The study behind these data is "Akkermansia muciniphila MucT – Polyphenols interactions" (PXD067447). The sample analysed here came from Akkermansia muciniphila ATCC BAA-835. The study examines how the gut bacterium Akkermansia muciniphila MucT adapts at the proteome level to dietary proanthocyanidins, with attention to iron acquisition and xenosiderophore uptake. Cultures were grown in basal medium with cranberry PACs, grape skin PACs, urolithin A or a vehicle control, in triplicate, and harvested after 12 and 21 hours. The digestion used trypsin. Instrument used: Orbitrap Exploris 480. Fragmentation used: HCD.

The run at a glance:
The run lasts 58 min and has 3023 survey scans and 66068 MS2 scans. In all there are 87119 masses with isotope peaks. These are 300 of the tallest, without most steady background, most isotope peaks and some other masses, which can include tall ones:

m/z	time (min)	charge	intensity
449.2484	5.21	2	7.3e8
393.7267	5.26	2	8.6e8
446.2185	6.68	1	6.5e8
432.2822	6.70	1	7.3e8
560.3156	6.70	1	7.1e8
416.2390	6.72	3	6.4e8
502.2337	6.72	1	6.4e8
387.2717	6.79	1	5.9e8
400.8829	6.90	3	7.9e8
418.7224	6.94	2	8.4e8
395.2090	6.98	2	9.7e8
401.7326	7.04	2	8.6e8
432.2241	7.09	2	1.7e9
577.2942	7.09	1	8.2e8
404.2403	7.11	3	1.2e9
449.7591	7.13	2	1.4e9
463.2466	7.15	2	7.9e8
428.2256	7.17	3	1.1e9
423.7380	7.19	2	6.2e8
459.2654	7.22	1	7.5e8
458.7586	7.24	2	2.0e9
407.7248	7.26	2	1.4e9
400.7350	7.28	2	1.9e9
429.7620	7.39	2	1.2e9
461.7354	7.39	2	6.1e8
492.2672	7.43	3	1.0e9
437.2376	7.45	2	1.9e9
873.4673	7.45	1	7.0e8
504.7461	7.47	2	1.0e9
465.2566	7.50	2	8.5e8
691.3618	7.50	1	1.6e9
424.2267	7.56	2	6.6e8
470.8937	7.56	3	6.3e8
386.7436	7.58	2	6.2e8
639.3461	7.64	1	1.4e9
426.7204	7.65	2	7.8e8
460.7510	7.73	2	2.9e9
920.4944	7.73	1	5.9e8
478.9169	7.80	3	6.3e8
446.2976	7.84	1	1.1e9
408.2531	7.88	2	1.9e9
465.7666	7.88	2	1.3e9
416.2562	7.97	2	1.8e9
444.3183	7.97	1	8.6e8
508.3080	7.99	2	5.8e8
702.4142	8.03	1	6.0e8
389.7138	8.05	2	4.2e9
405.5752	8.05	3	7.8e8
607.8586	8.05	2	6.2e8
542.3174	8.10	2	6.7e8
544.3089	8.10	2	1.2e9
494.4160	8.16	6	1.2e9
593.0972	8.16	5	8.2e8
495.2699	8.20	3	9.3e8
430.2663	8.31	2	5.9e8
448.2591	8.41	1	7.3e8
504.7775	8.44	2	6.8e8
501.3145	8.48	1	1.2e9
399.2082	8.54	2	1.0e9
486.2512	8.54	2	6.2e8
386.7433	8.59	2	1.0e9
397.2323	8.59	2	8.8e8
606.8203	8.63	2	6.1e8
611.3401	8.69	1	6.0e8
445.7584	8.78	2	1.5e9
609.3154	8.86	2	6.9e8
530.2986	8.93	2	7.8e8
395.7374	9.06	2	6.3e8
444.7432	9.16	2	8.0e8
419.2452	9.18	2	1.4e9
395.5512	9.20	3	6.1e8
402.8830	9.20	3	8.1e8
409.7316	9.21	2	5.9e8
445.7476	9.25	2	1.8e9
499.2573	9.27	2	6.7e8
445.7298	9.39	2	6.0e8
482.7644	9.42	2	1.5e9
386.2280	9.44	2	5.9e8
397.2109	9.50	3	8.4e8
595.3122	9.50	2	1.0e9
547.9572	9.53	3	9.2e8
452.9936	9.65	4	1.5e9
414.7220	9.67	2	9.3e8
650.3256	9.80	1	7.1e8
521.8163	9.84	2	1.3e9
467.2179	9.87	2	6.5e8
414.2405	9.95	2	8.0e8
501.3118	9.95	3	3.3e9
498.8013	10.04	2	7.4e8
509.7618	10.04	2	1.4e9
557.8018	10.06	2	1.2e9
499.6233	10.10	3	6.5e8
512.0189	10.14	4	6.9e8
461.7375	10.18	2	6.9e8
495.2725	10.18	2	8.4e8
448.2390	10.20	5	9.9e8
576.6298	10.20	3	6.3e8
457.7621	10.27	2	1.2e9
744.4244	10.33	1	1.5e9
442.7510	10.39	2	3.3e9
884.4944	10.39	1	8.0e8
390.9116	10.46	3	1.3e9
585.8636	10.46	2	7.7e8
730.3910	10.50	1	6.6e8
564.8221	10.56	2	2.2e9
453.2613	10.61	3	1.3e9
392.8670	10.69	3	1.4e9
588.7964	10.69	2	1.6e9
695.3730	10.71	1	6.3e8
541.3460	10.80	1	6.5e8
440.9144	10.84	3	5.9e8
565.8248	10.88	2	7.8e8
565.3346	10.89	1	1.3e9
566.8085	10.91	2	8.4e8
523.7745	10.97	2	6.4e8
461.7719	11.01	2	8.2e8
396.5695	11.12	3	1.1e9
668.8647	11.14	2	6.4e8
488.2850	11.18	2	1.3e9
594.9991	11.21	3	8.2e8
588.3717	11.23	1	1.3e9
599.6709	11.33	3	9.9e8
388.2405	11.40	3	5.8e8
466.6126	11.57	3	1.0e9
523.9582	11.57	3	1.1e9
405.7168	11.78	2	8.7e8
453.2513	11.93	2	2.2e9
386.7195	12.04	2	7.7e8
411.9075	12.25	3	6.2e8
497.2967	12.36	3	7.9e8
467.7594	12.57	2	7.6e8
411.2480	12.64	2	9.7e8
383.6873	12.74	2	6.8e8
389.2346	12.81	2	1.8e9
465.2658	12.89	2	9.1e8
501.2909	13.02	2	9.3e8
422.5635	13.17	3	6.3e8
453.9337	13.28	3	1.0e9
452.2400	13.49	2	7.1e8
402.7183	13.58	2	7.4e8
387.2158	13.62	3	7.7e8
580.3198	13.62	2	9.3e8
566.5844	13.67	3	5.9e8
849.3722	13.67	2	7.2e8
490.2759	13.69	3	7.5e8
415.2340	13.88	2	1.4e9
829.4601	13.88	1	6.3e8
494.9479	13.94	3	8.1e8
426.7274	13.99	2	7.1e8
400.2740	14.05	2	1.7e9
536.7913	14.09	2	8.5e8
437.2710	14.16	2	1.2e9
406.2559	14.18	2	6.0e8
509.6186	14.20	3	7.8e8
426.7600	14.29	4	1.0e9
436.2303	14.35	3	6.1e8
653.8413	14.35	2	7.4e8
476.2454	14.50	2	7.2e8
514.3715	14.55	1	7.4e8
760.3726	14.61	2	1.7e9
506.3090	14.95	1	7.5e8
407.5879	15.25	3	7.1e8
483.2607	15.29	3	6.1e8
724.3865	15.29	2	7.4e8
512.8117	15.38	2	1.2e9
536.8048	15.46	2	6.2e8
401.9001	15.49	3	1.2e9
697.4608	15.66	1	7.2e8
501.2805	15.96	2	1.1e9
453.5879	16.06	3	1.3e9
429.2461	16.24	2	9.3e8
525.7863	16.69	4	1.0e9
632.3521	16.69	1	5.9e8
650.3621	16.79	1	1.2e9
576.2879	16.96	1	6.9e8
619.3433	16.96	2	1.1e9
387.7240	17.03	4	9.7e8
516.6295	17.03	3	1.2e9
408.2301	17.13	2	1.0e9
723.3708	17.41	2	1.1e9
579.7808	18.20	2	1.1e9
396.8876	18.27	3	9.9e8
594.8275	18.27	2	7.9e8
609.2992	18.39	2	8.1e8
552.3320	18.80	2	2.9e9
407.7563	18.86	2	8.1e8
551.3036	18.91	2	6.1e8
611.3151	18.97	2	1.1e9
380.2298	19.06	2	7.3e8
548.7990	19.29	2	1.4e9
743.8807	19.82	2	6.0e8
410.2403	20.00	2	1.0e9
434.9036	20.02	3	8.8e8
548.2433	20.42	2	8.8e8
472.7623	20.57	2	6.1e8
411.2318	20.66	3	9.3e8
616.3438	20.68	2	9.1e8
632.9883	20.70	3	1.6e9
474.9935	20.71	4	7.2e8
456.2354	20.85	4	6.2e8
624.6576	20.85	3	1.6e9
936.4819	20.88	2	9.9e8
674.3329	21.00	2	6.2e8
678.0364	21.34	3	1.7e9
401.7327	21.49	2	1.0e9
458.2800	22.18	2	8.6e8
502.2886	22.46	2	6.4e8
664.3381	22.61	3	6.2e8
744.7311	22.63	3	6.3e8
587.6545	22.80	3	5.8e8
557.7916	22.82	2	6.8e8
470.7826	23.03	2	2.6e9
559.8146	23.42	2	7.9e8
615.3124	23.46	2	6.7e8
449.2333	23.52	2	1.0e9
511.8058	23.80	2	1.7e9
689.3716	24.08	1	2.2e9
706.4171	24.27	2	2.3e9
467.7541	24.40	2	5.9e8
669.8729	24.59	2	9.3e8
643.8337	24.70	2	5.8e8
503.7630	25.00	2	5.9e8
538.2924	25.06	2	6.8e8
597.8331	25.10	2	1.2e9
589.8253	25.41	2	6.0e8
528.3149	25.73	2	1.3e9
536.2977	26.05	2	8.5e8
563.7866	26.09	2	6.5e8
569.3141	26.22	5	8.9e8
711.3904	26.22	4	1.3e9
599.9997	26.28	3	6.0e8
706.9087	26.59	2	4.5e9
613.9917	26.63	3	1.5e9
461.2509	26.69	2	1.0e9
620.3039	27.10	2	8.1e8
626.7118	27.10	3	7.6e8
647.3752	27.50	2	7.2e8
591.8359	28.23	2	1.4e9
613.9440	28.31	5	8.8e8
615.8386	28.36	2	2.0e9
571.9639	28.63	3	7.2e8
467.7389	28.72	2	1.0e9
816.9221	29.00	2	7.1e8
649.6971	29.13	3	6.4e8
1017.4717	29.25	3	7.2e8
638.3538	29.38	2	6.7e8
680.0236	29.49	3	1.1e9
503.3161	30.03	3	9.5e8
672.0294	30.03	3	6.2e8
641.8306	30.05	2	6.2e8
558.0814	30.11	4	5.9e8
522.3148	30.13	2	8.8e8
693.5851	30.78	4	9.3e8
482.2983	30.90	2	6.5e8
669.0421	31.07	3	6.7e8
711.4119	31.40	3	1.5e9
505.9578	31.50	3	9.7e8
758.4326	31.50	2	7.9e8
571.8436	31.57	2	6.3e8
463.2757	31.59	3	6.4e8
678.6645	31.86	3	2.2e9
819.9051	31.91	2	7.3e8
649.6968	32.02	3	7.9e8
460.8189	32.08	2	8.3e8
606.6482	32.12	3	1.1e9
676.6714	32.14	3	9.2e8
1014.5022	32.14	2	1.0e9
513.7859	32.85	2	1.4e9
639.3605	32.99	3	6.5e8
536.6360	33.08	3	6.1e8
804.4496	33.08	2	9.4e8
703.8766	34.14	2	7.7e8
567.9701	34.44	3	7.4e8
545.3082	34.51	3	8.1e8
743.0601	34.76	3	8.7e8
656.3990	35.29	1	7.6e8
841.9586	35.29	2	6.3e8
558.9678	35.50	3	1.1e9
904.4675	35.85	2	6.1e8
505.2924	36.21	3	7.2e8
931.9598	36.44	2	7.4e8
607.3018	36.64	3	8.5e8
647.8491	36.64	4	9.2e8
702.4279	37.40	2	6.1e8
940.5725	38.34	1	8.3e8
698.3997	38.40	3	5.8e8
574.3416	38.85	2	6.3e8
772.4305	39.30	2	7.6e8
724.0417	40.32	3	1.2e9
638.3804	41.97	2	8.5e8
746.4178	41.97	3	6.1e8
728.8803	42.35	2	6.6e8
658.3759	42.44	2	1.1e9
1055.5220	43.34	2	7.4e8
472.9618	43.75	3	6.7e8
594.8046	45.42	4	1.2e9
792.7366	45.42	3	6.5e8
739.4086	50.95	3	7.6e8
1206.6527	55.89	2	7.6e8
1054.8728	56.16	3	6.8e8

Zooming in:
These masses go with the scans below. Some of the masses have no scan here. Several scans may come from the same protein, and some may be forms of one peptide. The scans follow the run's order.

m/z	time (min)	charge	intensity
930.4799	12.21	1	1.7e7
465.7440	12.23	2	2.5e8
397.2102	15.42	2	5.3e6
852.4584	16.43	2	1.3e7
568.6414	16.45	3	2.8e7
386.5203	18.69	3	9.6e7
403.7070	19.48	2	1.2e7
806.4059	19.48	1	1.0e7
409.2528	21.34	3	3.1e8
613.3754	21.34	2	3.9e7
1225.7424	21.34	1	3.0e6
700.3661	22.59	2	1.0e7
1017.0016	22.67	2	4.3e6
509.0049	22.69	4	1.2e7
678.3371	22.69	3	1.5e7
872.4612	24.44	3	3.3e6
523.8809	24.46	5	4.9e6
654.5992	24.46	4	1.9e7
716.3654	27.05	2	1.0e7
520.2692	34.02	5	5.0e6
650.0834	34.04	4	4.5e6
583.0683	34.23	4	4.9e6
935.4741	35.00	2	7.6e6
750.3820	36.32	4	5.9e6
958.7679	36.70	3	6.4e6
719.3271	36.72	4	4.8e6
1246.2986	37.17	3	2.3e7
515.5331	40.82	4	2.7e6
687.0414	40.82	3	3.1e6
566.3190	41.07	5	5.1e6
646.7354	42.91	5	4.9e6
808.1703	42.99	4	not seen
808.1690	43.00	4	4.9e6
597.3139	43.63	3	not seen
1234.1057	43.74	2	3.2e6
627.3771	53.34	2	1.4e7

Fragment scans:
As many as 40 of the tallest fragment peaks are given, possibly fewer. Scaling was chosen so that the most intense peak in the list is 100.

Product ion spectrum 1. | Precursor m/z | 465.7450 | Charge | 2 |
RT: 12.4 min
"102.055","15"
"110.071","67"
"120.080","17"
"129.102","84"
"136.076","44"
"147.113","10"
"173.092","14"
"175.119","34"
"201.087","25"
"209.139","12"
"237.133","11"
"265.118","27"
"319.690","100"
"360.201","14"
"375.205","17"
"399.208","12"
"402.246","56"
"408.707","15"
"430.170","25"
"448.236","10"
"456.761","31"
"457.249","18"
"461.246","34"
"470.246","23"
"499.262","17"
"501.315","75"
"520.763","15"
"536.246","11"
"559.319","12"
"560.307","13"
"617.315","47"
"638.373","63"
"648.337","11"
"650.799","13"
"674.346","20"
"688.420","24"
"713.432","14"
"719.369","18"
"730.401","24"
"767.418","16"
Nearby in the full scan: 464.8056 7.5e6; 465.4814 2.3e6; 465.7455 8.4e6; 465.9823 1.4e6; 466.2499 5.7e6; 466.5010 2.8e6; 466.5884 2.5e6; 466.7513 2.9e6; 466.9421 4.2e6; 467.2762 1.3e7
Fragment ions:
175.12	y1 +R
399.21	y3 +SH
470.25	y4 +A
617.32	y5 +F
730.40	y6 +I
201.09	b2 +AE
173.09	a2
102.06	Imm-E
110.07	Imm-H
120.08	Imm-F
Best hit: AEIFASHR [0.99]
From: Oxaloacetate decarboxylase gamma chain (Amuc_0202, B2UM97)

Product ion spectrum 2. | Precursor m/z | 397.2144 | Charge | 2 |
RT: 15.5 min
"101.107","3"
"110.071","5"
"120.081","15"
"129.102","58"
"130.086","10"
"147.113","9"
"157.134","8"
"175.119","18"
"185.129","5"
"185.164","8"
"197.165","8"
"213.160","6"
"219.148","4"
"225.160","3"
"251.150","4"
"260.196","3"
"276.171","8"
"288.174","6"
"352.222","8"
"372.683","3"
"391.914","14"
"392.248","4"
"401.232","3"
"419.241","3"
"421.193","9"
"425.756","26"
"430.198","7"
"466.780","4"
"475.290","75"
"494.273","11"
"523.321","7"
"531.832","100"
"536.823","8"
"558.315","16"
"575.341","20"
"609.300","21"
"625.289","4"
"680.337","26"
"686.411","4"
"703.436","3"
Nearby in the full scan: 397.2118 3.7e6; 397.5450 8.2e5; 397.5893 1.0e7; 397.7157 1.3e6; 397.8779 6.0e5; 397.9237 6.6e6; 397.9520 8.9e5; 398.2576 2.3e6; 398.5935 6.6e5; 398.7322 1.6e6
Fragment ions:
175.12	y1 +R
494.27	y4 +TAF
609.30	y5 +D
680.34	y6 +A
185.13	b2 +IA
157.13	a2
120.08	Imm-F
Best hit: IADTAFR [0.90] or LAVDYGR [0.10]
From: Translation initiation factor IF-1 (Amuc_1324, B2UKM5)

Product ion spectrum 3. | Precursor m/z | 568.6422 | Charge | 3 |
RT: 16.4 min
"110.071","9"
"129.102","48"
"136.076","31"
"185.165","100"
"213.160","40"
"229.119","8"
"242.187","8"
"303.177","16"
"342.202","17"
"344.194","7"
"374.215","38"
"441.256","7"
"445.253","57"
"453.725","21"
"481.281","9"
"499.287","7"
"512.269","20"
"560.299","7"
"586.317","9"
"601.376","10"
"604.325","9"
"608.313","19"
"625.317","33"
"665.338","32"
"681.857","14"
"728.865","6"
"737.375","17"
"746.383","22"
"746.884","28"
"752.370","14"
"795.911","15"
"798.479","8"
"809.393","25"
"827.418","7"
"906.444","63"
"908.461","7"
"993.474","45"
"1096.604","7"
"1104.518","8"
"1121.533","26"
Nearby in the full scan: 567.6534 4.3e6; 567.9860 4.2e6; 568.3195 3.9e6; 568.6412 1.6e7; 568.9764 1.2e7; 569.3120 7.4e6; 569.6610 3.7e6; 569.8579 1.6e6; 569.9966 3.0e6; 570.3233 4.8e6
Fragment ions:
303.18	y3 +AGR
374.22	y4 +A
445.25	y5 +A
608.31	y6 +Y
665.34	y7 +G
752.37	y8 +S
809.39	y9 +G
906.44	y10 +P
453.73	y10^2
993.47	y11 +S
1121.53	y12 +Q
625.32	y13^2 +K
681.86	y14^2 +I
746.38	y15^2 +E
795.91	y16^2 +V
213.16	b2 +IV
342.20	b3 +E
798.48	b7
1096.60	b11
1104.52	y12-NH3
737.38	y15-H2O^2
185.17	a2
229.12	internal VE
242.19	internal IK
344.19	internal KQS
499.29	internal EIKQ
136.08	Imm-Y
746.88	y15^2 M+1
Best hit: IVEIKQSPGSGYAAAGR [0.99]
From: Oxaloacetate decarboxylase gamma chain (Amuc_0202, B2UM97)

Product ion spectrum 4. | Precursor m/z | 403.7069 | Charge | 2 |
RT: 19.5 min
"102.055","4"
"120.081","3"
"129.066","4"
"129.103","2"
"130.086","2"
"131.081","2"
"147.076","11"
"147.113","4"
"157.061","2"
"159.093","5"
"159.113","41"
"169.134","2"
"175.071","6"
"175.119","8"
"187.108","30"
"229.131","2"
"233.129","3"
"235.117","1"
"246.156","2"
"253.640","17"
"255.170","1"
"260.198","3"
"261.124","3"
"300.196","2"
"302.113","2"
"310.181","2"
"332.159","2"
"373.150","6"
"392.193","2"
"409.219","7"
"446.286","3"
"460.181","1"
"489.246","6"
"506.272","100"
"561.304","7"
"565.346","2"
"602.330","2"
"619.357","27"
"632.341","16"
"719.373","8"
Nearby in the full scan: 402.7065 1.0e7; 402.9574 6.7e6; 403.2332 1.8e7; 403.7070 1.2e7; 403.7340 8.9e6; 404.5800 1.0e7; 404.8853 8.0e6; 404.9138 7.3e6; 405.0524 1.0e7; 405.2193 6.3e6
Fragment ions:
147.11	y1 +K
260.20	y2 +I
561.30	y4 +DW
632.34	y5 +A
719.37	y6 +S
175.07	b2 +SS
129.10	y1-H2O
130.09	y1-NH3
157.06	b2-H2O
147.08	a2
159.09	Imm-W
Best hit: SSADWIK [0.99]
From: Glucan endo-1,3-beta-D-glucosidase (Amuc_0724, B2UQ26)

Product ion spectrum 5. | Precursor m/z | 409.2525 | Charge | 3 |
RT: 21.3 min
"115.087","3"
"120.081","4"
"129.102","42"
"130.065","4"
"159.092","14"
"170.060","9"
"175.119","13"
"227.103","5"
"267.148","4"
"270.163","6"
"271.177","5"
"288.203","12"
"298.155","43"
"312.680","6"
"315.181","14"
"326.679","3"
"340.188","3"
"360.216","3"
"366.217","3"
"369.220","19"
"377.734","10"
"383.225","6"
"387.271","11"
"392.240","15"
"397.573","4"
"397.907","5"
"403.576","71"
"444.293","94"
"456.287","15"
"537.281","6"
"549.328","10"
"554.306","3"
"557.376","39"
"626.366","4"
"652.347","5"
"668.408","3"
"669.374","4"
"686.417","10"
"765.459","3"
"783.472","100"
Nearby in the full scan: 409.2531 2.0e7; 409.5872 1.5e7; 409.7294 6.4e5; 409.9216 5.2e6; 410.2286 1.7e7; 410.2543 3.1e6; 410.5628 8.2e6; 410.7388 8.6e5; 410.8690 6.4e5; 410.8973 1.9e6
Fragment ions:
175.12	y1 +R
288.20	y2 +I
387.27	y3 +V
444.29	y4 +G
557.38	y5 +L
686.42	y6 +E
783.47	y7 +P
392.24	y7^2
456.29	y8^2 +K
549.33	y9^2 +W
315.18	b2 +KW
669.37	b5 +KPE
271.18	y2-NH3
668.41	y6-H2O
765.46	y7-H2O
298.16	b2-NH3
652.35	b5-NH3
326.68	b5-NH3^2
403.58	parent-NH3^3
227.10	internal PE
340.19	internal PEL
159.09	Imm-W
Best hit: KWKPELGVIR [0.99]
From: Glucan endo-1,3-beta-D-glucosidase (Amuc_0724, B2UQ26)

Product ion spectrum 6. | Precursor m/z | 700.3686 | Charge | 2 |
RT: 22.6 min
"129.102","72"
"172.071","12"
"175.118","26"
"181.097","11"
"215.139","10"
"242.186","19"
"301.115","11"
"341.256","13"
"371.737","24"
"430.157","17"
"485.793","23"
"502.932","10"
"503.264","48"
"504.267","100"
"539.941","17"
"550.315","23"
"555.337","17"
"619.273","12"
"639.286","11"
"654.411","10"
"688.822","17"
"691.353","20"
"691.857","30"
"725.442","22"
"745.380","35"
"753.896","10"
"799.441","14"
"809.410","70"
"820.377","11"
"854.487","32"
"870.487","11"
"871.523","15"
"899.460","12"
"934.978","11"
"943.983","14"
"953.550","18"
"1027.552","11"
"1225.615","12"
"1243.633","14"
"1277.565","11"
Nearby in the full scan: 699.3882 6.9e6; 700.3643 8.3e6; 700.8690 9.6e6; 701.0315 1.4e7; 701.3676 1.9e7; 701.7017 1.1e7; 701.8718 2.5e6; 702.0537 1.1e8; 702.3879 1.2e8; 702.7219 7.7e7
Fragment ions:
175.12	y1 +R
371.74	y6^2
485.79	y8^2 +VE
550.32	y9^2 +E
172.07	b2 +GN
301.12	b3 +E
430.16	b4 +E
1225.62	b11
555.34	y4-NH3
654.41	y5-NH3
725.44	y6-NH3
854.49	y7-NH3
953.55	y8-NH3
691.86	parent-NH3^2
Best hit: GNEEVEAVLQRR [0.99]
From: UDP-N-acetylmuramate (Amuc_0681, B2UPY3)

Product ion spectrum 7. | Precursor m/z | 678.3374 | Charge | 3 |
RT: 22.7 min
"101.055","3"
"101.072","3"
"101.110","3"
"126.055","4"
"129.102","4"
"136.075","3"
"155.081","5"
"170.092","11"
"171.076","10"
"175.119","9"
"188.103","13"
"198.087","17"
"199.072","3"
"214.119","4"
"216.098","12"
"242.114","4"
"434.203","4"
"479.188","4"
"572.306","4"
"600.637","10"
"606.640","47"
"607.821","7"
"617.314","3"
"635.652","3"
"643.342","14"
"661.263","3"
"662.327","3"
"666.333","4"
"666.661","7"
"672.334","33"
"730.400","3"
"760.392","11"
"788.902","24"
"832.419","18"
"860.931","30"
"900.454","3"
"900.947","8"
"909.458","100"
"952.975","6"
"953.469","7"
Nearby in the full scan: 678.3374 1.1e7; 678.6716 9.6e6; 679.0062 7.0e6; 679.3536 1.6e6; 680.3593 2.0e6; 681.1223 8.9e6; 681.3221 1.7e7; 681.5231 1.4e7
Relative to scan 1, the neutral mass is about 1102.51 Da heavier. Shared peaks include that scan's y1, y5 and y6.
Fragment ions:
175.12	y1 +R
617.31	y5
730.40	y6 +I
572.31	y10^2
607.82	y11^2 +A
643.34	y12^2 +A
760.39	y14^2 +YA
788.90	y15^2 +G
832.42	y16^2 +S
860.93	y17^2 +G
909.46	y18^2 +P
606.64	y18^3
952.98	y19^2 +S
635.65	y19^3
216.10	b2 +QS
900.45	y18-H2O^2
900.95	y18-NH3^2
198.09	b2-H2O
199.07	b2-NH3
101.07	a1
188.10	a2
672.33	parent-H2O^3
155.08	internal PG
214.12	internal AAA
242.11	internal SPG
136.08	Imm-Y
953.47	y19^2 M+1
Best hit: QSPGSGYAAAGRAEIFASHR [0.99]
From: Oxaloacetate decarboxylase gamma chain (Amuc_0202, B2UM97)

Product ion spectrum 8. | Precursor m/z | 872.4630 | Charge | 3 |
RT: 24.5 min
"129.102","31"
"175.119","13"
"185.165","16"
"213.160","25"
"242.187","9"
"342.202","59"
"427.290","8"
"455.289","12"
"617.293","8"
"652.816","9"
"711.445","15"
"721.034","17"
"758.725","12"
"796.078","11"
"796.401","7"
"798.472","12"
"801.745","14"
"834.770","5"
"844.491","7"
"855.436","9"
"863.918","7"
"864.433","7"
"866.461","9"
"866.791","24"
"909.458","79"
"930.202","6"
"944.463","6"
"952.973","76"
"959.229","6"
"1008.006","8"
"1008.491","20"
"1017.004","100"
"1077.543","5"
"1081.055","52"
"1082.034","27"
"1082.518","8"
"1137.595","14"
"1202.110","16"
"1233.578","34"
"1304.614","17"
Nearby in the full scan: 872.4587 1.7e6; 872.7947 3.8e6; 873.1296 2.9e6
Compared with scan 7, the neutral mass is about 582.38 Da heavier. Shared peaks include scan 7's y1, y18^2 and y19^2. Shifted by that mass: scan 7's b2 to 798.47 (b7 here).
Fragment ions:
175.12	y1 +R
909.46	y18^2
952.97	y19^2 +S
1017.00	y20^2 +Q
1081.06	y21^2 +K
1137.60	y22^2 +I
1202.11	y23^2 +E
801.75	y23^3
834.77	y24^3 +V
213.16	b2 +IV
342.20	b3 +E
455.29	b4 +I
711.45	b6 +KQ
798.47	b7 +S
944.46	y19-NH3^2
1008.01	y20-H2O^2
1008.49	y20-NH3^2
185.17	a2
427.29	a4
866.46	parent-H2O^3
866.79	parent-NH3^3
242.19	internal IK
Best hit: IVEIKQSPGSGYAAAGRAEIFASHR [0.90]
From: Oxaloacetate decarboxylase gamma chain (Amuc_0202, B2UM97)

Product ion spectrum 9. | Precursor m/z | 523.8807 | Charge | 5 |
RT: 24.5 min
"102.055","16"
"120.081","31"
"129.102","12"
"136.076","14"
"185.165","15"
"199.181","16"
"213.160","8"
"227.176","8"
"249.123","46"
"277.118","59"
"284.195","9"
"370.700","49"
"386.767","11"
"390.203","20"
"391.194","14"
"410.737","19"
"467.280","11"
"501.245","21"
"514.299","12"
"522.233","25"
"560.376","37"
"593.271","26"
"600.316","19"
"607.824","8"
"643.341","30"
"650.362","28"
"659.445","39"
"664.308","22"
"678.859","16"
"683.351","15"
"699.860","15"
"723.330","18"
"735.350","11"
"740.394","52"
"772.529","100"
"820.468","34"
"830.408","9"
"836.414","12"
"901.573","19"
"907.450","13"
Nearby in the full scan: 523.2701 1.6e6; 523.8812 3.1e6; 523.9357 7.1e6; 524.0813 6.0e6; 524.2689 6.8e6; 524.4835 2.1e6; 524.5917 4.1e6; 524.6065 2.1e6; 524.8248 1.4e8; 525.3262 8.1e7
Fragment ions:
607.82	y11^2
643.34	y12^2 +A
678.86	y13^2 +A
213.16	b2 +IV
185.17	a2
102.06	Imm-E
120.08	Imm-F
136.08	Imm-Y
Best hit: IVEIKQSPGSGYAAAGRAEIFASHR [0.60] or other [0.40]
From: Oxaloacetate decarboxylase gamma chain (Amuc_0202, B2UM97), if the peptide is right
Looks chimeric with: FELVSVVKK/2 at m/z 524.82, with b2 277.12, b3 390.20, y5 560.38, y6 659.45, y7 772.53, y8 901.57

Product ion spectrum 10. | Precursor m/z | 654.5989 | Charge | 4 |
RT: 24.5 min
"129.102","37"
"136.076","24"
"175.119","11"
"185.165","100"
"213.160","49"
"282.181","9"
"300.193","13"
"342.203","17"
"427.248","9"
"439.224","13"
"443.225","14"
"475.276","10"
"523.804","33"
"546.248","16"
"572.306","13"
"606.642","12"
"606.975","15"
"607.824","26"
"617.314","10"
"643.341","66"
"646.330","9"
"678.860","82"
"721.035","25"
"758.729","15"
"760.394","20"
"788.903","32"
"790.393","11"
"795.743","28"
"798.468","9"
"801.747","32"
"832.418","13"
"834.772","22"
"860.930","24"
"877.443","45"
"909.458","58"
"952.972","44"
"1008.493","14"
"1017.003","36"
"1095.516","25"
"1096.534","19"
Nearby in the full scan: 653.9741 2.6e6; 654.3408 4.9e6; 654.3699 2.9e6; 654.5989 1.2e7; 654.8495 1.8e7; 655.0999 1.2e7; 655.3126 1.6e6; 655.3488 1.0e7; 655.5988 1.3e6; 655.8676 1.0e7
Same neutral mass as scan 8, at another charge and at about the same time. The peaks in common include that scan's b3, b7, y1, y18^2, y19^2, y20^2, y23^3 and y24^3.
Fragment ions:
175.12	y1 +R
617.31	y5
572.31	y10^2
607.82	y11^2 +A
643.34	y12^2 +A
678.86	y13^2 +A
760.39	y14^2 +Y
788.90	y15^2 +G
832.42	y16^2 +S
860.93	y17^2 +G
909.46	y18^2 +P
606.64	y18^3
952.97	y19^2 +S
1017.00	y20^2 +Q
721.04	y21^3 +K
758.73	y22^3 +I
801.75	y23^3 +E
834.77	y24^3 +V
213.16	b2 +IV
342.20	b3 +E
798.47	b7
1008.49	y20-NH3^2
185.17	a2
136.08	Imm-Y
606.98	y18^3 M+1
Best hit: IVEIKQSPGSGYAAAGRAEIFASHR [0.99]
From: Oxaloacetate decarboxylase gamma chain (Amuc_0202, B2UM97)

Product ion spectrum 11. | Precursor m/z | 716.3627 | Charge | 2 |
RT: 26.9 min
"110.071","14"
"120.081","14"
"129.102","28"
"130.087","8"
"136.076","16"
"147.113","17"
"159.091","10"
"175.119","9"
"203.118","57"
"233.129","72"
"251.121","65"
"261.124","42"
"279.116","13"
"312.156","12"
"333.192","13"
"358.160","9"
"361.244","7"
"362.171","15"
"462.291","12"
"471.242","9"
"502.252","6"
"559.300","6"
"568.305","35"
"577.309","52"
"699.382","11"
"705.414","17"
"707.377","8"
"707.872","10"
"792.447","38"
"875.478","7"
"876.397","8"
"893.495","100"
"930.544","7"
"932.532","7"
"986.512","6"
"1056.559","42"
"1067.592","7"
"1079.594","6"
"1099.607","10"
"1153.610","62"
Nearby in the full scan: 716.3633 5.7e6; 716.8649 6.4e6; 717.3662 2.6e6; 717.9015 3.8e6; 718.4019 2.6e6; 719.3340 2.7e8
Fragment ions:
147.11	y1 +K
361.24	y3 +TI
462.29	y4 +T
705.41	y7 +GSV
792.45	y8 +S
893.50	y9 +T
1056.56	y10 +Y
1153.61	y11 +P
577.31	y11^2
279.12	b2 +FM
129.10	y1-H2O
130.09	y1-NH3
875.48	y9-H2O
568.31	y11-H2O^2
358.16	b3-H2O
251.12	a2
233.13	internal PY-CO
261.12	internal PY
362.17	internal PYT
120.08	Imm-F
136.08	Imm-Y
Best hit: FMPYTSGSVTTIK [0.99]
From: Glucan endo-1,3-beta-D-glucosidase (Amuc_0724, B2UQ26)

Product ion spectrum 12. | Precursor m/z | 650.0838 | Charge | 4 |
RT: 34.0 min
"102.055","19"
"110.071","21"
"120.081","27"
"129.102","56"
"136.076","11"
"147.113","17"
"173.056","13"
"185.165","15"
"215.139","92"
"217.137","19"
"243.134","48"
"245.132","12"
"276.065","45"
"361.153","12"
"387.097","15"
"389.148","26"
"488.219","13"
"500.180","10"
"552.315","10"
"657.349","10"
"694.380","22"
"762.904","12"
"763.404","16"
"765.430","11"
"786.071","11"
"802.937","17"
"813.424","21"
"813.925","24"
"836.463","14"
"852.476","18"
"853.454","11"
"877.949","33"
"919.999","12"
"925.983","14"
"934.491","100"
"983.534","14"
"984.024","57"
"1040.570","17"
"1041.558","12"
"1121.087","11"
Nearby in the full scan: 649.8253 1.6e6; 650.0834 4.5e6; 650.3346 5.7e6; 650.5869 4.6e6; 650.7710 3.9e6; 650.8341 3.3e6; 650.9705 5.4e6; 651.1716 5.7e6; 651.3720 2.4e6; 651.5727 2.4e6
Fragment ions:
147.11	y1 +K
552.32	y4 +NYK
765.43	y6 +NV
836.46	y7 +A
983.53	y8 +F
694.38	y11^2 +FEK
762.90	y12^2 +H
813.42	y13^2 +T
877.95	y14^2 +E
934.49	y15^2 +L
984.02	y16^2 +V
1040.57	y17^2 +L
243.13	b2 +LE
129.10	y1-H2O
925.98	y15-NH3^2
500.18	b5-H2O
215.14	a2
173.06	internal DG
276.07	internal DGC
389.15	internal DGCL
102.06	Imm-E
110.07	Imm-H
120.08	Imm-F
136.08	Imm-Y
763.40	y12^2 M+1
813.93	y13^2 M+1
Best hit: LEDGCLVLETHFEKFANVNYKK [0.99]
From: Glucan endo-1,3-beta-D-glucosidase (Amuc_0724, B2UQ26)

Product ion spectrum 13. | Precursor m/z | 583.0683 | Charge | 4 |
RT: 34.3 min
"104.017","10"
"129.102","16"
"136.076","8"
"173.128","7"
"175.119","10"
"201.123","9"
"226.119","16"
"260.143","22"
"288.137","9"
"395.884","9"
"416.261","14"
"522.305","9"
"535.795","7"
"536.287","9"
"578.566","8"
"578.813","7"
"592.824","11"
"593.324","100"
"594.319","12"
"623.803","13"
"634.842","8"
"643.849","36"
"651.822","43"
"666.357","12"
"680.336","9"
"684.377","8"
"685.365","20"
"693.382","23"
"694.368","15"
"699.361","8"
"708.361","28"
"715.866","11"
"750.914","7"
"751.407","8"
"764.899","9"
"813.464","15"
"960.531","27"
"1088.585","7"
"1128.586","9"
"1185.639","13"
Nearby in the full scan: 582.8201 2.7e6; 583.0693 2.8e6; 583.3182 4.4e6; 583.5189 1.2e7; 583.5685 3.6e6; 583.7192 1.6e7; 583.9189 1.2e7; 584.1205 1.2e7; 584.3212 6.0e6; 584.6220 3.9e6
Fragment ions: nothing assigned
Best hit: none found

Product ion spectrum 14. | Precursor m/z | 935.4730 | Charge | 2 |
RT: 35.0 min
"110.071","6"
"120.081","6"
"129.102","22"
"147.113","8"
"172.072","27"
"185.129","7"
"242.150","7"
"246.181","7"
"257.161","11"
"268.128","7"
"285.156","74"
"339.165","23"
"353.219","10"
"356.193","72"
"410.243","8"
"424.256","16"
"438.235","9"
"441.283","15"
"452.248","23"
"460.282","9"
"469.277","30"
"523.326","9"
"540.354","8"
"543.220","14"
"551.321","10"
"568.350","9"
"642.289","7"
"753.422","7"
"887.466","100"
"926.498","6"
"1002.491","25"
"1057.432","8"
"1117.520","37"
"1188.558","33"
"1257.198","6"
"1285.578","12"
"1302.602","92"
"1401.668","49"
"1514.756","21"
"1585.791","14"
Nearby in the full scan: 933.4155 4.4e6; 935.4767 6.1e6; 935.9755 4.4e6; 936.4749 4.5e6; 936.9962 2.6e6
Fragment ions:
147.11	y1 +K
246.18	y2 +V
460.28	y4 +DV
887.47	y8
1002.49	y9 +D
1117.52	y10 +D
1188.56	y11 +A
1302.60	y12 +N
1401.67	y13 +V
1514.76	y14 +L
1585.79	y15 +A
172.07	b2 +NG
285.16	b3 +L
356.19	b4 +A
469.28	b5 +L
568.35	b6 +V
753.42	b8 +NA
129.10	y1-H2O
1285.58	y12-NH3
268.13	b3-NH3
339.17	b4-NH3
452.25	b5-NH3
551.32	b6-NH3
257.16	a3
441.28	a5
540.35	a6
185.13	internal LA
242.15	internal GLA
543.22	internal PNCLD
642.29	internal PNCLDV
Best hit: NGLALVNADDPNCLDVVK [0.99]
From: UDP-N-acetylmuramate (Amuc_0681, B2UPY3)

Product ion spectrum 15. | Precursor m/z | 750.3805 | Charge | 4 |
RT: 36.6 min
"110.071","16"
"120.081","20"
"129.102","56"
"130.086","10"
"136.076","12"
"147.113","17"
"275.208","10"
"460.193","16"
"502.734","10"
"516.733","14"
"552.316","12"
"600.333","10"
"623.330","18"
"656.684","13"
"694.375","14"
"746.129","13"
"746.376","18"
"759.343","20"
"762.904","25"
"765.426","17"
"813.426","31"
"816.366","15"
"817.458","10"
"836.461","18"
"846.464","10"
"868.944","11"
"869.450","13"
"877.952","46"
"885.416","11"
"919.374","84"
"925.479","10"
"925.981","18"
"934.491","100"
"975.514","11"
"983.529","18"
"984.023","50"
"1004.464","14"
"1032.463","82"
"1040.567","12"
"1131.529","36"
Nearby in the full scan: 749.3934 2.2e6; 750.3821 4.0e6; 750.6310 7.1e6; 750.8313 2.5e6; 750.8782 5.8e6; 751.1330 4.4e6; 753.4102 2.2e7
Against scan 12, this peptide measures about 401.19 Da heavier. Recurring here: that scan's y8, y11^2, y12^2, y13^2, y14^2, y15^2, y16^2 and y17^2.
Fragment ions:
147.11	y1 +K
275.21	y2 +K
552.32	y4 +NY
765.43	y6 +NV
836.46	y7 +A
983.53	y8 +F
694.38	y11^2 +FEK
762.90	y12^2 +H
813.43	y13^2 +T
877.95	y14^2 +E
934.49	y15^2 +L
623.33	y15^3
984.02	y16^2 +V
1040.57	y17^2 +L
759.34	b6
816.37	b7 +G
919.37	b8 +C
460.19	b8^2
1032.46	b9 +L
516.73	b9^2
1131.53	b10 +V
129.10	y1-H2O
130.09	y1-NH3
868.94	y14-H2O^2
925.48	y15-H2O^2
925.98	y15-NH3^2
975.51	y16-NH3^2
1004.46	a9
746.13	parent-NH3^4
110.07	Imm-H
120.08	Imm-F
136.08	Imm-Y
746.38	parent-NH3^4 M+1
869.45	y14-H2O^2 M+1
Best hit: NMRLEDGCLVLETHFEKFANVNYKK [0.99]
From: Glucan endo-1,3-beta-D-glucosidase (Amuc_0724, B2UQ26)

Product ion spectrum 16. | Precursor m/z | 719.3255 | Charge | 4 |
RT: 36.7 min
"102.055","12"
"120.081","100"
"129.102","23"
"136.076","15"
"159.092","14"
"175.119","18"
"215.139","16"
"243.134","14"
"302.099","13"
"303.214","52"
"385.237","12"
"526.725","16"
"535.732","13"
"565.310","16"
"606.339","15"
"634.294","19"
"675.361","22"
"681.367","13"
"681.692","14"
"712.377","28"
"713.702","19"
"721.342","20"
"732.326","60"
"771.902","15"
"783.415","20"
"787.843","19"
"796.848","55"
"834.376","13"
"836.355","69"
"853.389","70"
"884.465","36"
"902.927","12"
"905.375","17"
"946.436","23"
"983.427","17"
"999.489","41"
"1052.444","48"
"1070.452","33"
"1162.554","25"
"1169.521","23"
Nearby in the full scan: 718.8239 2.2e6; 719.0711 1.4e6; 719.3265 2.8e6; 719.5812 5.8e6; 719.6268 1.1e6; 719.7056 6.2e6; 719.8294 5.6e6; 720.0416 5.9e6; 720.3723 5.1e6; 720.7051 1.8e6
Fragment ions:
175.12	y1 +R
303.21	y2 +K
565.31	y4 +FD
712.38	y5 +F
783.42	y6 +A
884.47	y7 +T
999.49	y8 +D
1162.55	y9 +Y
732.33	y12^2 +GDE
796.85	y13^2 +E
853.39	y14^2 +L
902.93	y15^2 +V
946.44	y16^2 +S
634.29	b6
836.36	b8 +SD
983.43	b9 +F
1070.45	b10 +S
535.73	b10^2
1169.52	b11 +V
787.84	y13-H2O^2
1052.44	b10-H2O
526.73	b10-H2O^2
215.14	internal LE-CO
243.13	internal LE
302.10	internal EGD
102.06	Imm-E
120.08	Imm-F
136.08	Imm-Y
Best hit: GGRFTDSDFSVLEGDEYDTAFFDKR [0.99]
From: UDP-N-acetylmuramate (Amuc_0681, B2UPY3)

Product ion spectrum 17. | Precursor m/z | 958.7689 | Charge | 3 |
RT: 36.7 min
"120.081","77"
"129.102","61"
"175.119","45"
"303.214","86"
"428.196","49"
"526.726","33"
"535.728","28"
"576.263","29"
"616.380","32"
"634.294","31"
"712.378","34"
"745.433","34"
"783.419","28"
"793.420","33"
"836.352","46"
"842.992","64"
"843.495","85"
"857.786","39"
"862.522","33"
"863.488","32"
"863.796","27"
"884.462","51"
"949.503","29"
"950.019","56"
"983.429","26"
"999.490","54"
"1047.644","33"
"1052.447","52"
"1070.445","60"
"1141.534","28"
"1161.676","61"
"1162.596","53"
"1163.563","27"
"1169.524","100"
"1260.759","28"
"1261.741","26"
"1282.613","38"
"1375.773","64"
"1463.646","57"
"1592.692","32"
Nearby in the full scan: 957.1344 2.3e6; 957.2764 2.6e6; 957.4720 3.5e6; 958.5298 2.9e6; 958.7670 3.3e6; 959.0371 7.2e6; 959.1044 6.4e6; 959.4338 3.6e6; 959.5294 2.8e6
The same neutral mass as scan 16, at another charge and at about the same time. Shared peaks include that scan's b10^2, b11, y1, y2, y5, y6, y7 and y8.
Fragment ions:
175.12	y1 +R
303.21	y2 +K
712.38	y5 +FFD
783.42	y6 +A
884.46	y7 +T
999.49	y8 +D
1463.65	y12
1592.69	y13 +E
634.29	b6
836.35	b8 +SD
983.43	b9 +F
1070.45	b10 +S
535.73	b10^2
1169.52	b11 +V
1282.61	b12 +L
1052.45	b10-H2O
526.73	b10-H2O^2
576.26	b11-H2O^2
1141.53	a11
120.08	Imm-F
Best hit: GGRFTDSDFSVLEGDEYDTAFFDKR [0.99]
From: UDP-N-acetylmuramate (Amuc_0681, B2UPY3)

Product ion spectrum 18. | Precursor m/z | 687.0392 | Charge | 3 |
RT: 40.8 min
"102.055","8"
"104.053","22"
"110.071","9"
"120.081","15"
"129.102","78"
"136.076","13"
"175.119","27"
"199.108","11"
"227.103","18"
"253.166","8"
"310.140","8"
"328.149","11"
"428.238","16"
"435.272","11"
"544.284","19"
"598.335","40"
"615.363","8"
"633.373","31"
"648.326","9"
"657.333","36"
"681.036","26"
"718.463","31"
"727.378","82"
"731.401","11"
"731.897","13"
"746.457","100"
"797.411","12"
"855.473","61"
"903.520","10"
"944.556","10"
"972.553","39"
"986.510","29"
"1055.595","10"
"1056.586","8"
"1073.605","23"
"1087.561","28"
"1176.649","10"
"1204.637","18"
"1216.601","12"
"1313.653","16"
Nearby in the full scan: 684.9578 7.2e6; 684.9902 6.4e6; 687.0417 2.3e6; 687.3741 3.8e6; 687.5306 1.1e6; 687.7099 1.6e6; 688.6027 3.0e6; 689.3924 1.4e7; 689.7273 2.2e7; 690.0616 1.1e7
Fragment ions:
175.12	y1 +R
435.27	y3 +FL
598.34	y4 +Y
727.38	y5 +E
855.47	y6 +K
428.24	y6^2
986.51	y7 +M
1087.56	y8 +T
544.28	y8^2
1216.60	y9 +E
1313.65	y10 +P
657.33	y10^2
633.37	b5
746.46	b6 +L
972.55	b8 +PE
1073.61	b9 +T
1204.64	b10 +M
648.33	y10-H2O^2
253.17	b2-NH3
615.36	b5-H2O
1055.60	b9-H2O
718.46	a6
944.56	a8
1176.65	a10
681.04	parent-H2O^3
199.11	internal PE-CO
227.10	internal PE
310.14	internal PET-H2O
328.15	internal PET
102.06	Imm-E
104.05	Imm-M
120.08	Imm-F
136.08	Imm-Y
Best hit: LRYLSLPETMKEYFLR [0.99]
From: UDP-N-acetylmuramate (Amuc_0681, B2UPY3)

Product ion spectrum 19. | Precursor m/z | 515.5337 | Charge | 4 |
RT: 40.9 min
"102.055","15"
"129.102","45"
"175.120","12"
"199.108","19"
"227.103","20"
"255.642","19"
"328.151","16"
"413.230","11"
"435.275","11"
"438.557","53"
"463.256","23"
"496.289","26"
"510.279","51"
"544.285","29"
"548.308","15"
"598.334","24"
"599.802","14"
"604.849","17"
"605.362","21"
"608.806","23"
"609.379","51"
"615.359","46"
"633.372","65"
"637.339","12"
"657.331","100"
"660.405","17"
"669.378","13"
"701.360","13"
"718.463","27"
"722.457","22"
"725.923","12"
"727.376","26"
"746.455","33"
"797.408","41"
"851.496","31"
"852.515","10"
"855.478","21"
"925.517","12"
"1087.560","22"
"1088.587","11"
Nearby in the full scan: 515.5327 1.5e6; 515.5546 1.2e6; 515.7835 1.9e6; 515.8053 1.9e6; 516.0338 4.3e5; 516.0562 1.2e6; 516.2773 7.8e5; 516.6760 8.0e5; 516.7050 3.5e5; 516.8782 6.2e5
The same neutral mass as scan 18, in a different charge state and at about the same time. Recurring here: scan 18's y1, y3, y4, y5, y6, y8, y8^2 and y10^2.
Fragment ions:
175.12	y1 +R
435.28	y3 +FL
598.33	y4 +Y
727.38	y5 +E
855.48	y6 +K
1087.56	y8 +TM
544.29	y8^2
608.81	y9^2 +E
657.33	y10^2 +P
438.56	y10^3
633.37	b5
746.46	b6 +L
599.80	y9-H2O^2
615.36	b5-H2O
718.46	a6
199.11	internal PE-CO
227.10	internal PE
328.15	internal PET
102.06	Imm-E
Best hit: LRYLSLPETMKEYFLR [0.99]
From: UDP-N-acetylmuramate (Amuc_0681, B2UPY3)
Looks chimeric with: RPELLLELAVKGMVPHTR/4 at m/z 515.55, with b4 496.29, y4 510.28, b6 722.46, y7 797.41, b7 851.50

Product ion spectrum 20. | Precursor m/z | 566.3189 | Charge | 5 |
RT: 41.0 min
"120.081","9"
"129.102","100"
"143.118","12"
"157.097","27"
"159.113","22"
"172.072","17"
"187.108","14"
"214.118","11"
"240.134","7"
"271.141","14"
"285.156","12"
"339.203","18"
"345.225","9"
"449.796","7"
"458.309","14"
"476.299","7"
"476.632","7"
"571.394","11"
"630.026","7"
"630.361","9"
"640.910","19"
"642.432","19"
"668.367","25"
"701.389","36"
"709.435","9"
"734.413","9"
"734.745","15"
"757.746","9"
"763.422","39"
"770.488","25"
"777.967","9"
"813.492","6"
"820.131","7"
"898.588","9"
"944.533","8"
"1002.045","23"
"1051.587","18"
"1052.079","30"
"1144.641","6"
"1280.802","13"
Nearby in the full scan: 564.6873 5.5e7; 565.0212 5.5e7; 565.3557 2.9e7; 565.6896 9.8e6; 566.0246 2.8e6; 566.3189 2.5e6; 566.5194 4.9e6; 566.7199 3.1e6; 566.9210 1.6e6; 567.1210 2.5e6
Fragment ions:
345.23	y3 +GLR
458.31	y4 +L
571.39	y5 +I
642.43	y6 +A
770.49	y7 +Q
898.59	y8 +K
449.80	y8^2
1280.80	y12
640.91	y12^2
709.44	y13^2 +H
777.97	y14^2 +H
813.49	y15^2 +A
944.53	y17^2 +DF
630.03	y17^3
1002.05	y18^2 +D
668.37	y18^3
1051.59	y19^2 +V
701.39	y19^3
734.41	y20^3 +V
1144.64	y21^2 +S
763.42	y21^3
820.13	y23^3 +GI
157.10	b2 +GV
129.10	a2
159.11	internal SV-CO
172.07	internal NG
187.11	internal SV
214.12	internal VN
271.14	internal VNG
285.16	internal NGI
120.08	Imm-F
630.36	y17^3 M+1
734.75	y20^3 M+1
Best hit: GVVNGISVVDDFAHHPTAIKQAILGLR [0.99]
From: UDP-N-acetylmuramate (Amuc_0681, B2UPY3)

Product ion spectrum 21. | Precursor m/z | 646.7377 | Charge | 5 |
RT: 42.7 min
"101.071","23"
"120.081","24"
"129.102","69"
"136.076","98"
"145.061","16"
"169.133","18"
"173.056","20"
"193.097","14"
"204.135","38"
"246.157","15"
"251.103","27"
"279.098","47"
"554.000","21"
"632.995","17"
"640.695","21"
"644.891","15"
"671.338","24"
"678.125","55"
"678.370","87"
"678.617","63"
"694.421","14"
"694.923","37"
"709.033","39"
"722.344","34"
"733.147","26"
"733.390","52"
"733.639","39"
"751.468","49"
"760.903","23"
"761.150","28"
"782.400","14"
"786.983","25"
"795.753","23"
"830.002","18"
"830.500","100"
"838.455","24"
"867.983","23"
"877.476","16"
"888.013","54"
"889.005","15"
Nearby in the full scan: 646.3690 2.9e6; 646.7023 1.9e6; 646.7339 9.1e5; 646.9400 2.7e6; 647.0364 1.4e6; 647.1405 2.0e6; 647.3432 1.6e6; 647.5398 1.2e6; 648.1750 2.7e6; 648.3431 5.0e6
Fragment ions:
633.00	y15^3
671.34	y16^3 +D
709.03	y17^3 +I
795.75	y19^3 +FL
838.46	y20^3 +K
173.06	b2 +DG
129.10	y1-H2O
145.06	a2
101.07	Imm-Q
120.08	Imm-F
136.08	Imm-Y
Best hit: DGQGYPVKFLIDYVRFYQTKEHAQQAK [0.60] or other [0.40]
From: Glucan endo-1,3-beta-D-glucosidase (Amuc_0724, B2UQ26), if the peptide is right

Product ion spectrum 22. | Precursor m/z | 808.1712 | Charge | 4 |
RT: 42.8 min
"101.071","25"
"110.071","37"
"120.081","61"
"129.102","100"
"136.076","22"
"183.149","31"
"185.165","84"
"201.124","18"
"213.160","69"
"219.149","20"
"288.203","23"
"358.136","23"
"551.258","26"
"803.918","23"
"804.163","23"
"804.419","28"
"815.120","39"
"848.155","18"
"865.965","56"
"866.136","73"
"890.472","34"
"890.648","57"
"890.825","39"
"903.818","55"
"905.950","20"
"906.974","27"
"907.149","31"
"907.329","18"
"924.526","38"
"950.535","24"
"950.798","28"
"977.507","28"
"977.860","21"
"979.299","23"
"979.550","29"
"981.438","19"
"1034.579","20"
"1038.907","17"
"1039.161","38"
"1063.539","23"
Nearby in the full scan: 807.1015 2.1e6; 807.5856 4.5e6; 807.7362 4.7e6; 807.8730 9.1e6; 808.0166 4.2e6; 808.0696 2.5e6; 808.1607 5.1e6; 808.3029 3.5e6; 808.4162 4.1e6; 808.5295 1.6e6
Fragment ions:
903.82	y22^3
358.14	b4
129.10	y1-H2O
201.12	y2-NH3
803.92	parent-NH3^4
101.07	Imm-Q
110.07	Imm-H
120.08	Imm-F
136.08	Imm-Y
804.16	parent-NH3^4 M+1
804.42	parent-NH3^4 M+2
Best hit: DGQGYPVKFLIDYVRFYQTKEHAQQAK [0.60] or other [0.40]
From: Glucan endo-1,3-beta-D-glucosidase (Amuc_0724, B2UQ26), if the peptide is right

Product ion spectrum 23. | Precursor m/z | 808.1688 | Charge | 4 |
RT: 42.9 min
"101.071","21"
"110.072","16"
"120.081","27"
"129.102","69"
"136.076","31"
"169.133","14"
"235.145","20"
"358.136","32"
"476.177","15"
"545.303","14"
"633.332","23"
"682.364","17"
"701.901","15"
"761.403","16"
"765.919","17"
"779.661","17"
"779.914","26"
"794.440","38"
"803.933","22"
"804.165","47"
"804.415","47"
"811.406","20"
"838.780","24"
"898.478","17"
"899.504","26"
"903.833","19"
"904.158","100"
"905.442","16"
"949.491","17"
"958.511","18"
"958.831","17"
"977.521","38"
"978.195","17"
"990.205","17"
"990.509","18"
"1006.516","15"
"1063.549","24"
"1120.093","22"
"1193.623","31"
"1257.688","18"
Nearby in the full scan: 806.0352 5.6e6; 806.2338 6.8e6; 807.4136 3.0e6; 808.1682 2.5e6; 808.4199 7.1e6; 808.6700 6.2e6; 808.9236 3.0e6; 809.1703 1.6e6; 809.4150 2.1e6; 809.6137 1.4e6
Fragment ions:
545.30	y5
682.36	y6 +H
811.41	y7 +E
903.83	y22^3
358.14	b4
129.10	y1-H2O
101.07	Imm-Q
110.07	Imm-H
120.08	Imm-F
136.08	Imm-Y
Best hit: DGQGYPVKFLIDYVRFYQTKEHAQQAK [0.60] or other [0.40]
From: Glucan endo-1,3-beta-D-glucosidase (Amuc_0724, B2UQ26), if the peptide is right

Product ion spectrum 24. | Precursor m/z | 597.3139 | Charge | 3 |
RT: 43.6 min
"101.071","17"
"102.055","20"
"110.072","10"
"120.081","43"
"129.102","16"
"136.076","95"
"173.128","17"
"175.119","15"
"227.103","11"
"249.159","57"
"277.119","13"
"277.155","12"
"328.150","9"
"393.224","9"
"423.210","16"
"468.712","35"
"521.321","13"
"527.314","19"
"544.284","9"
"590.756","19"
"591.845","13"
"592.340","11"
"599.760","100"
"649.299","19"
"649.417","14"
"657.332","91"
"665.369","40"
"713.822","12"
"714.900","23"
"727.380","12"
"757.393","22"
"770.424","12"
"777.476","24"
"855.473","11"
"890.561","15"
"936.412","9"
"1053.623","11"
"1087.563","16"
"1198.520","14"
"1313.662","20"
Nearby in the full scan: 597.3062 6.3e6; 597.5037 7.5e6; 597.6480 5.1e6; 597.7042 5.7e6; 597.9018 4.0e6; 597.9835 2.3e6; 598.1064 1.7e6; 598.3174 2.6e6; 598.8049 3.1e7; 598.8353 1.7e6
Against scan 18, this peptide measures about 269.18 Da lighter. The peaks in common include scan 18's y1, y5, y6, y8, y8^2, y10 and y10^2.
Fragment ions:
175.12	y1 +R
727.38	y5
855.47	y6 +K
1087.56	y8 +TM
544.28	y8^2
1313.66	y10 +PE
657.33	y10^2
757.39	y12^2 +SL
277.16	b2 +YL
249.16	a2
227.10	internal PE
328.15	internal PET
102.06	Imm-E
120.08	Imm-F
136.08	Imm-Y
Best hit: YLSLPETMKEYFLR [0.90]
From: UDP-N-acetylmuramate (Amuc_0681, B2UPY3)
Looks chimeric with: ERHPEATDFDVEQVFEYIQKKAFR/5 at m/z 597.31, with y3 393.22, b3 423.21, y4 521.32, y5 649.42, y6 777.48, y7 890.56, y8 1053.62, b10 1198.52

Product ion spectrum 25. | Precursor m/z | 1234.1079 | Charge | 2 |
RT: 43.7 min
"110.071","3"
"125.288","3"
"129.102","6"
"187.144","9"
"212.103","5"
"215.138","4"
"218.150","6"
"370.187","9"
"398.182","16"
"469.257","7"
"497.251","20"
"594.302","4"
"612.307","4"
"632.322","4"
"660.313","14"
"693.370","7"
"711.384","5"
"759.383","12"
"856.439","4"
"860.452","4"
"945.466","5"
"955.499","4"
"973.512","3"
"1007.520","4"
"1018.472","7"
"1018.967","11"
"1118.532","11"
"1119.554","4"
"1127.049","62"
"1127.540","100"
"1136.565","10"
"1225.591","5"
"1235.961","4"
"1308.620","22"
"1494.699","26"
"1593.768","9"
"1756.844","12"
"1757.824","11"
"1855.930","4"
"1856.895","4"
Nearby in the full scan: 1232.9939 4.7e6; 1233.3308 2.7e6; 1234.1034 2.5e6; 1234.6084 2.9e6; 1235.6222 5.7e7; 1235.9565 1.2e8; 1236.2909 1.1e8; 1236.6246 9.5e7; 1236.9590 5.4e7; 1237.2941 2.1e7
Fragment ions:
218.15	y2 +AK
860.45	y8
1007.52	y9 +F
1136.57	y10 +E
1308.62	y12 +GD
1494.70	y13 +W
1593.77	y14 +V
1756.84	y15 +Y
1855.93	y16 +V
1127.05	y20^2
215.14	b2 +TL
612.31	b6
711.38	b7 +V
973.51	b9 +YV
129.10	y1-H2O
1119.55	y10-NH3
1118.53	y20-NH3^2
594.30	b6-H2O
693.37	b7-H2O
856.44	b8-H2O
955.50	b9-H2O
187.14	a2
1225.59	parent-NH3^2
212.10	internal PGG
398.18	internal PGGW
497.25	internal PGGWV
660.31	internal PGGWVY
Best hit: TLPGGWVYVWGDEFNGSRIDAK [0.90]
From: Glucan endo-1,3-beta-D-glucosidase (Amuc_0724, B2UQ26)

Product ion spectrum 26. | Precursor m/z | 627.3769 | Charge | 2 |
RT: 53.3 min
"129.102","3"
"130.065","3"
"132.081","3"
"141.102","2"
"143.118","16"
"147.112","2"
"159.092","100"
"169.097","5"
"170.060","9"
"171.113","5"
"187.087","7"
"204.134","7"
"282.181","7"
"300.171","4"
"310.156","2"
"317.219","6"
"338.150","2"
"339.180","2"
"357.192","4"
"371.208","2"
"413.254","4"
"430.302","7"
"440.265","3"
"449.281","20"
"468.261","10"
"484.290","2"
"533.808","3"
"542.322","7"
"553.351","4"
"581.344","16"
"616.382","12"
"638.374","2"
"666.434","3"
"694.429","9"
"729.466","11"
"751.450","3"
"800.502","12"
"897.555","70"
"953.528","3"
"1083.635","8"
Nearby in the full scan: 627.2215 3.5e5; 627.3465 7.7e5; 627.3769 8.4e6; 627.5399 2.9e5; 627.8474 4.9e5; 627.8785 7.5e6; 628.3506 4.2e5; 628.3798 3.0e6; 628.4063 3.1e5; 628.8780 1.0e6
Fragment ions:
147.11	y1 +K
204.13	y2 +G
317.22	y3 +L
430.30	y4 +L
616.38	y5 +W
729.47	y6 +I
800.50	y7 +A
897.56	y8 +P
449.28	y8^2
1083.64	y9 +W
542.32	y9^2
171.11	b2 +GI
357.19	b3 +W
129.10	y1-H2O
533.81	y9-NH3^2
339.18	b3-H2O
143.12	a2
141.10	internal PA-CO
169.10	internal PA
282.18	internal PAI
300.17	internal IW
371.21	internal AIW
413.25	internal IWL
468.26	internal IWPA
484.29	internal AIWL
581.34	internal PAIWL
694.43	internal PAIWLL
159.09	Imm-W
Best hit: GIWPAIWLLGK [0.99]
From: Glucan endo-1,3-beta-D-glucosidase (Amuc_0724, B2UQ26)

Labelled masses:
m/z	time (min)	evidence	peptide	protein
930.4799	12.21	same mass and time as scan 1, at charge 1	AEIFASHR	Oxaloacetate decarboxylase gamma chain (B2UM97)
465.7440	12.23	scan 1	AEIFASHR	Oxaloacetate decarboxylase gamma chain (B2UM97)
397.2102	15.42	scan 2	IADTAFR	Translation initiation factor IF-1 (B2UKM5)
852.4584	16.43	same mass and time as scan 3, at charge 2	IVEIKQSPGSGYAAAGR	Oxaloacetate decarboxylase gamma chain (B2UM97)
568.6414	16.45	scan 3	IVEIKQSPGSGYAAAGR	Oxaloacetate decarboxylase gamma chain (B2UM97)
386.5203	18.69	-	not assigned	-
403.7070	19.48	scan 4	SSADWIK	Glucan endo-1,3-beta-D-glucosidase (B2UQ26)
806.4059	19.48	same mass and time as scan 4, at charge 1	SSADWIK	Glucan endo-1,3-beta-D-glucosidase (B2UQ26)
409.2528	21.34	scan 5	KWKPELGVIR	Glucan endo-1,3-beta-D-glucosidase (B2UQ26)
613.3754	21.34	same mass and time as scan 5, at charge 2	KWKPELGVIR	Glucan endo-1,3-beta-D-glucosidase (B2UQ26)
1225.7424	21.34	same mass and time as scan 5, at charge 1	KWKPELGVIR	Glucan endo-1,3-beta-D-glucosidase (B2UQ26)
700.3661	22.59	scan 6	GNEEVEAVLQRR	UDP-N-acetylmuramate (B2UPY3)
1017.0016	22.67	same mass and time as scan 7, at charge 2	QSPGSGYAAAGRAEIFASHR	Oxaloacetate decarboxylase gamma chain (B2UM97)
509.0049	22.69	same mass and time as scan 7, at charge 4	QSPGSGYAAAGRAEIFASHR	Oxaloacetate decarboxylase gamma chain (B2UM97)
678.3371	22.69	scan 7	QSPGSGYAAAGRAEIFASHR	Oxaloacetate decarboxylase gamma chain (B2UM97)
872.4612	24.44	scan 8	IVEIKQSPGSGYAAAGRAEIFASHR	Oxaloacetate decarboxylase gamma chain (B2UM97)
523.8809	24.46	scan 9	IVEIKQSPGSGYAAAGRAEIFASHR (uncertain)	Oxaloacetate decarboxylase gamma chain (B2UM97), if the peptide is right
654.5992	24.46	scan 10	IVEIKQSPGSGYAAAGRAEIFASHR	Oxaloacetate decarboxylase gamma chain (B2UM97)
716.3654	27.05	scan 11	FMPYTSGSVTTIK	Glucan endo-1,3-beta-D-glucosidase (B2UQ26)
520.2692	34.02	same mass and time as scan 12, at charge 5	LEDGCLVLETHFEKFANVNYKK	Glucan endo-1,3-beta-D-glucosidase (B2UQ26)
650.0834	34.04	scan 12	LEDGCLVLETHFEKFANVNYKK	Glucan endo-1,3-beta-D-glucosidase (B2UQ26)
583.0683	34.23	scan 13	not assigned	-
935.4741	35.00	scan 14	NGLALVNADDPNCLDVVK	UDP-N-acetylmuramate (B2UPY3)
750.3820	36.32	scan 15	NMRLEDGCLVLETHFEKFANVNYKK	Glucan endo-1,3-beta-D-glucosidase (B2UQ26)
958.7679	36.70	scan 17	GGRFTDSDFSVLEGDEYDTAFFDKR	UDP-N-acetylmuramate (B2UPY3)
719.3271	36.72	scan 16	GGRFTDSDFSVLEGDEYDTAFFDKR	UDP-N-acetylmuramate (B2UPY3)
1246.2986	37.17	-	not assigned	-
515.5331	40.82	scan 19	LRYLSLPETMKEYFLR	UDP-N-acetylmuramate (B2UPY3)
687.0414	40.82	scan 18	LRYLSLPETMKEYFLR	UDP-N-acetylmuramate (B2UPY3)
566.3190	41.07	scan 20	GVVNGISVVDDFAHHPTAIKQAILGLR	UDP-N-acetylmuramate (B2UPY3)
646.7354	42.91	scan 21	DGQGYPVKFLIDYVRFYQTKEHAQQAK (uncertain)	Glucan endo-1,3-beta-D-glucosidase (B2UQ26), if the peptide is right
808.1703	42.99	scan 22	DGQGYPVKFLIDYVRFYQTKEHAQQAK (uncertain)	Glucan endo-1,3-beta-D-glucosidase (B2UQ26), if the peptide is right
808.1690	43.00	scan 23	DGQGYPVKFLIDYVRFYQTKEHAQQAK (uncertain)	Glucan endo-1,3-beta-D-glucosidase (B2UQ26), if the peptide is right
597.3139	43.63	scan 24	YLSLPETMKEYFLR	UDP-N-acetylmuramate (B2UPY3)
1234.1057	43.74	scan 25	TLPGGWVYVWGDEFNGSRIDAK	Glucan endo-1,3-beta-D-glucosidase (B2UQ26)
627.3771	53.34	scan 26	GIWPAIWLLGK	Glucan endo-1,3-beta-D-glucosidase (B2UQ26)

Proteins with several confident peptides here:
- Scans 1, 3, 7, 8 and 10: 4 peptides of Oxaloacetate decarboxylase gamma chain (Amuc_0202, B2UM97). These scans cover residues 121-145 of its 150 residues. Scan 9 may belong here too.
- Scans 4, 5, 11, 12, 15, 25 and 26: 7 peptides of Glucan endo-1,3-beta-D-glucosidase (Amuc_0724, B2UQ26). These scans cover residues 13-44, 58-89, 93-105 and 125-135 of its 290 residues. Scans 21, 22 and 23 may belong here too.
- Scans 6, 14, 16, 17, 18, 19, 20 and 24: 6 peptides of UDP-N-acetylmuramate (Amuc_0681, B2UPY3). These scans cover residues 76-103, 148-172, 216-233 and 319-345 of its 460 residues.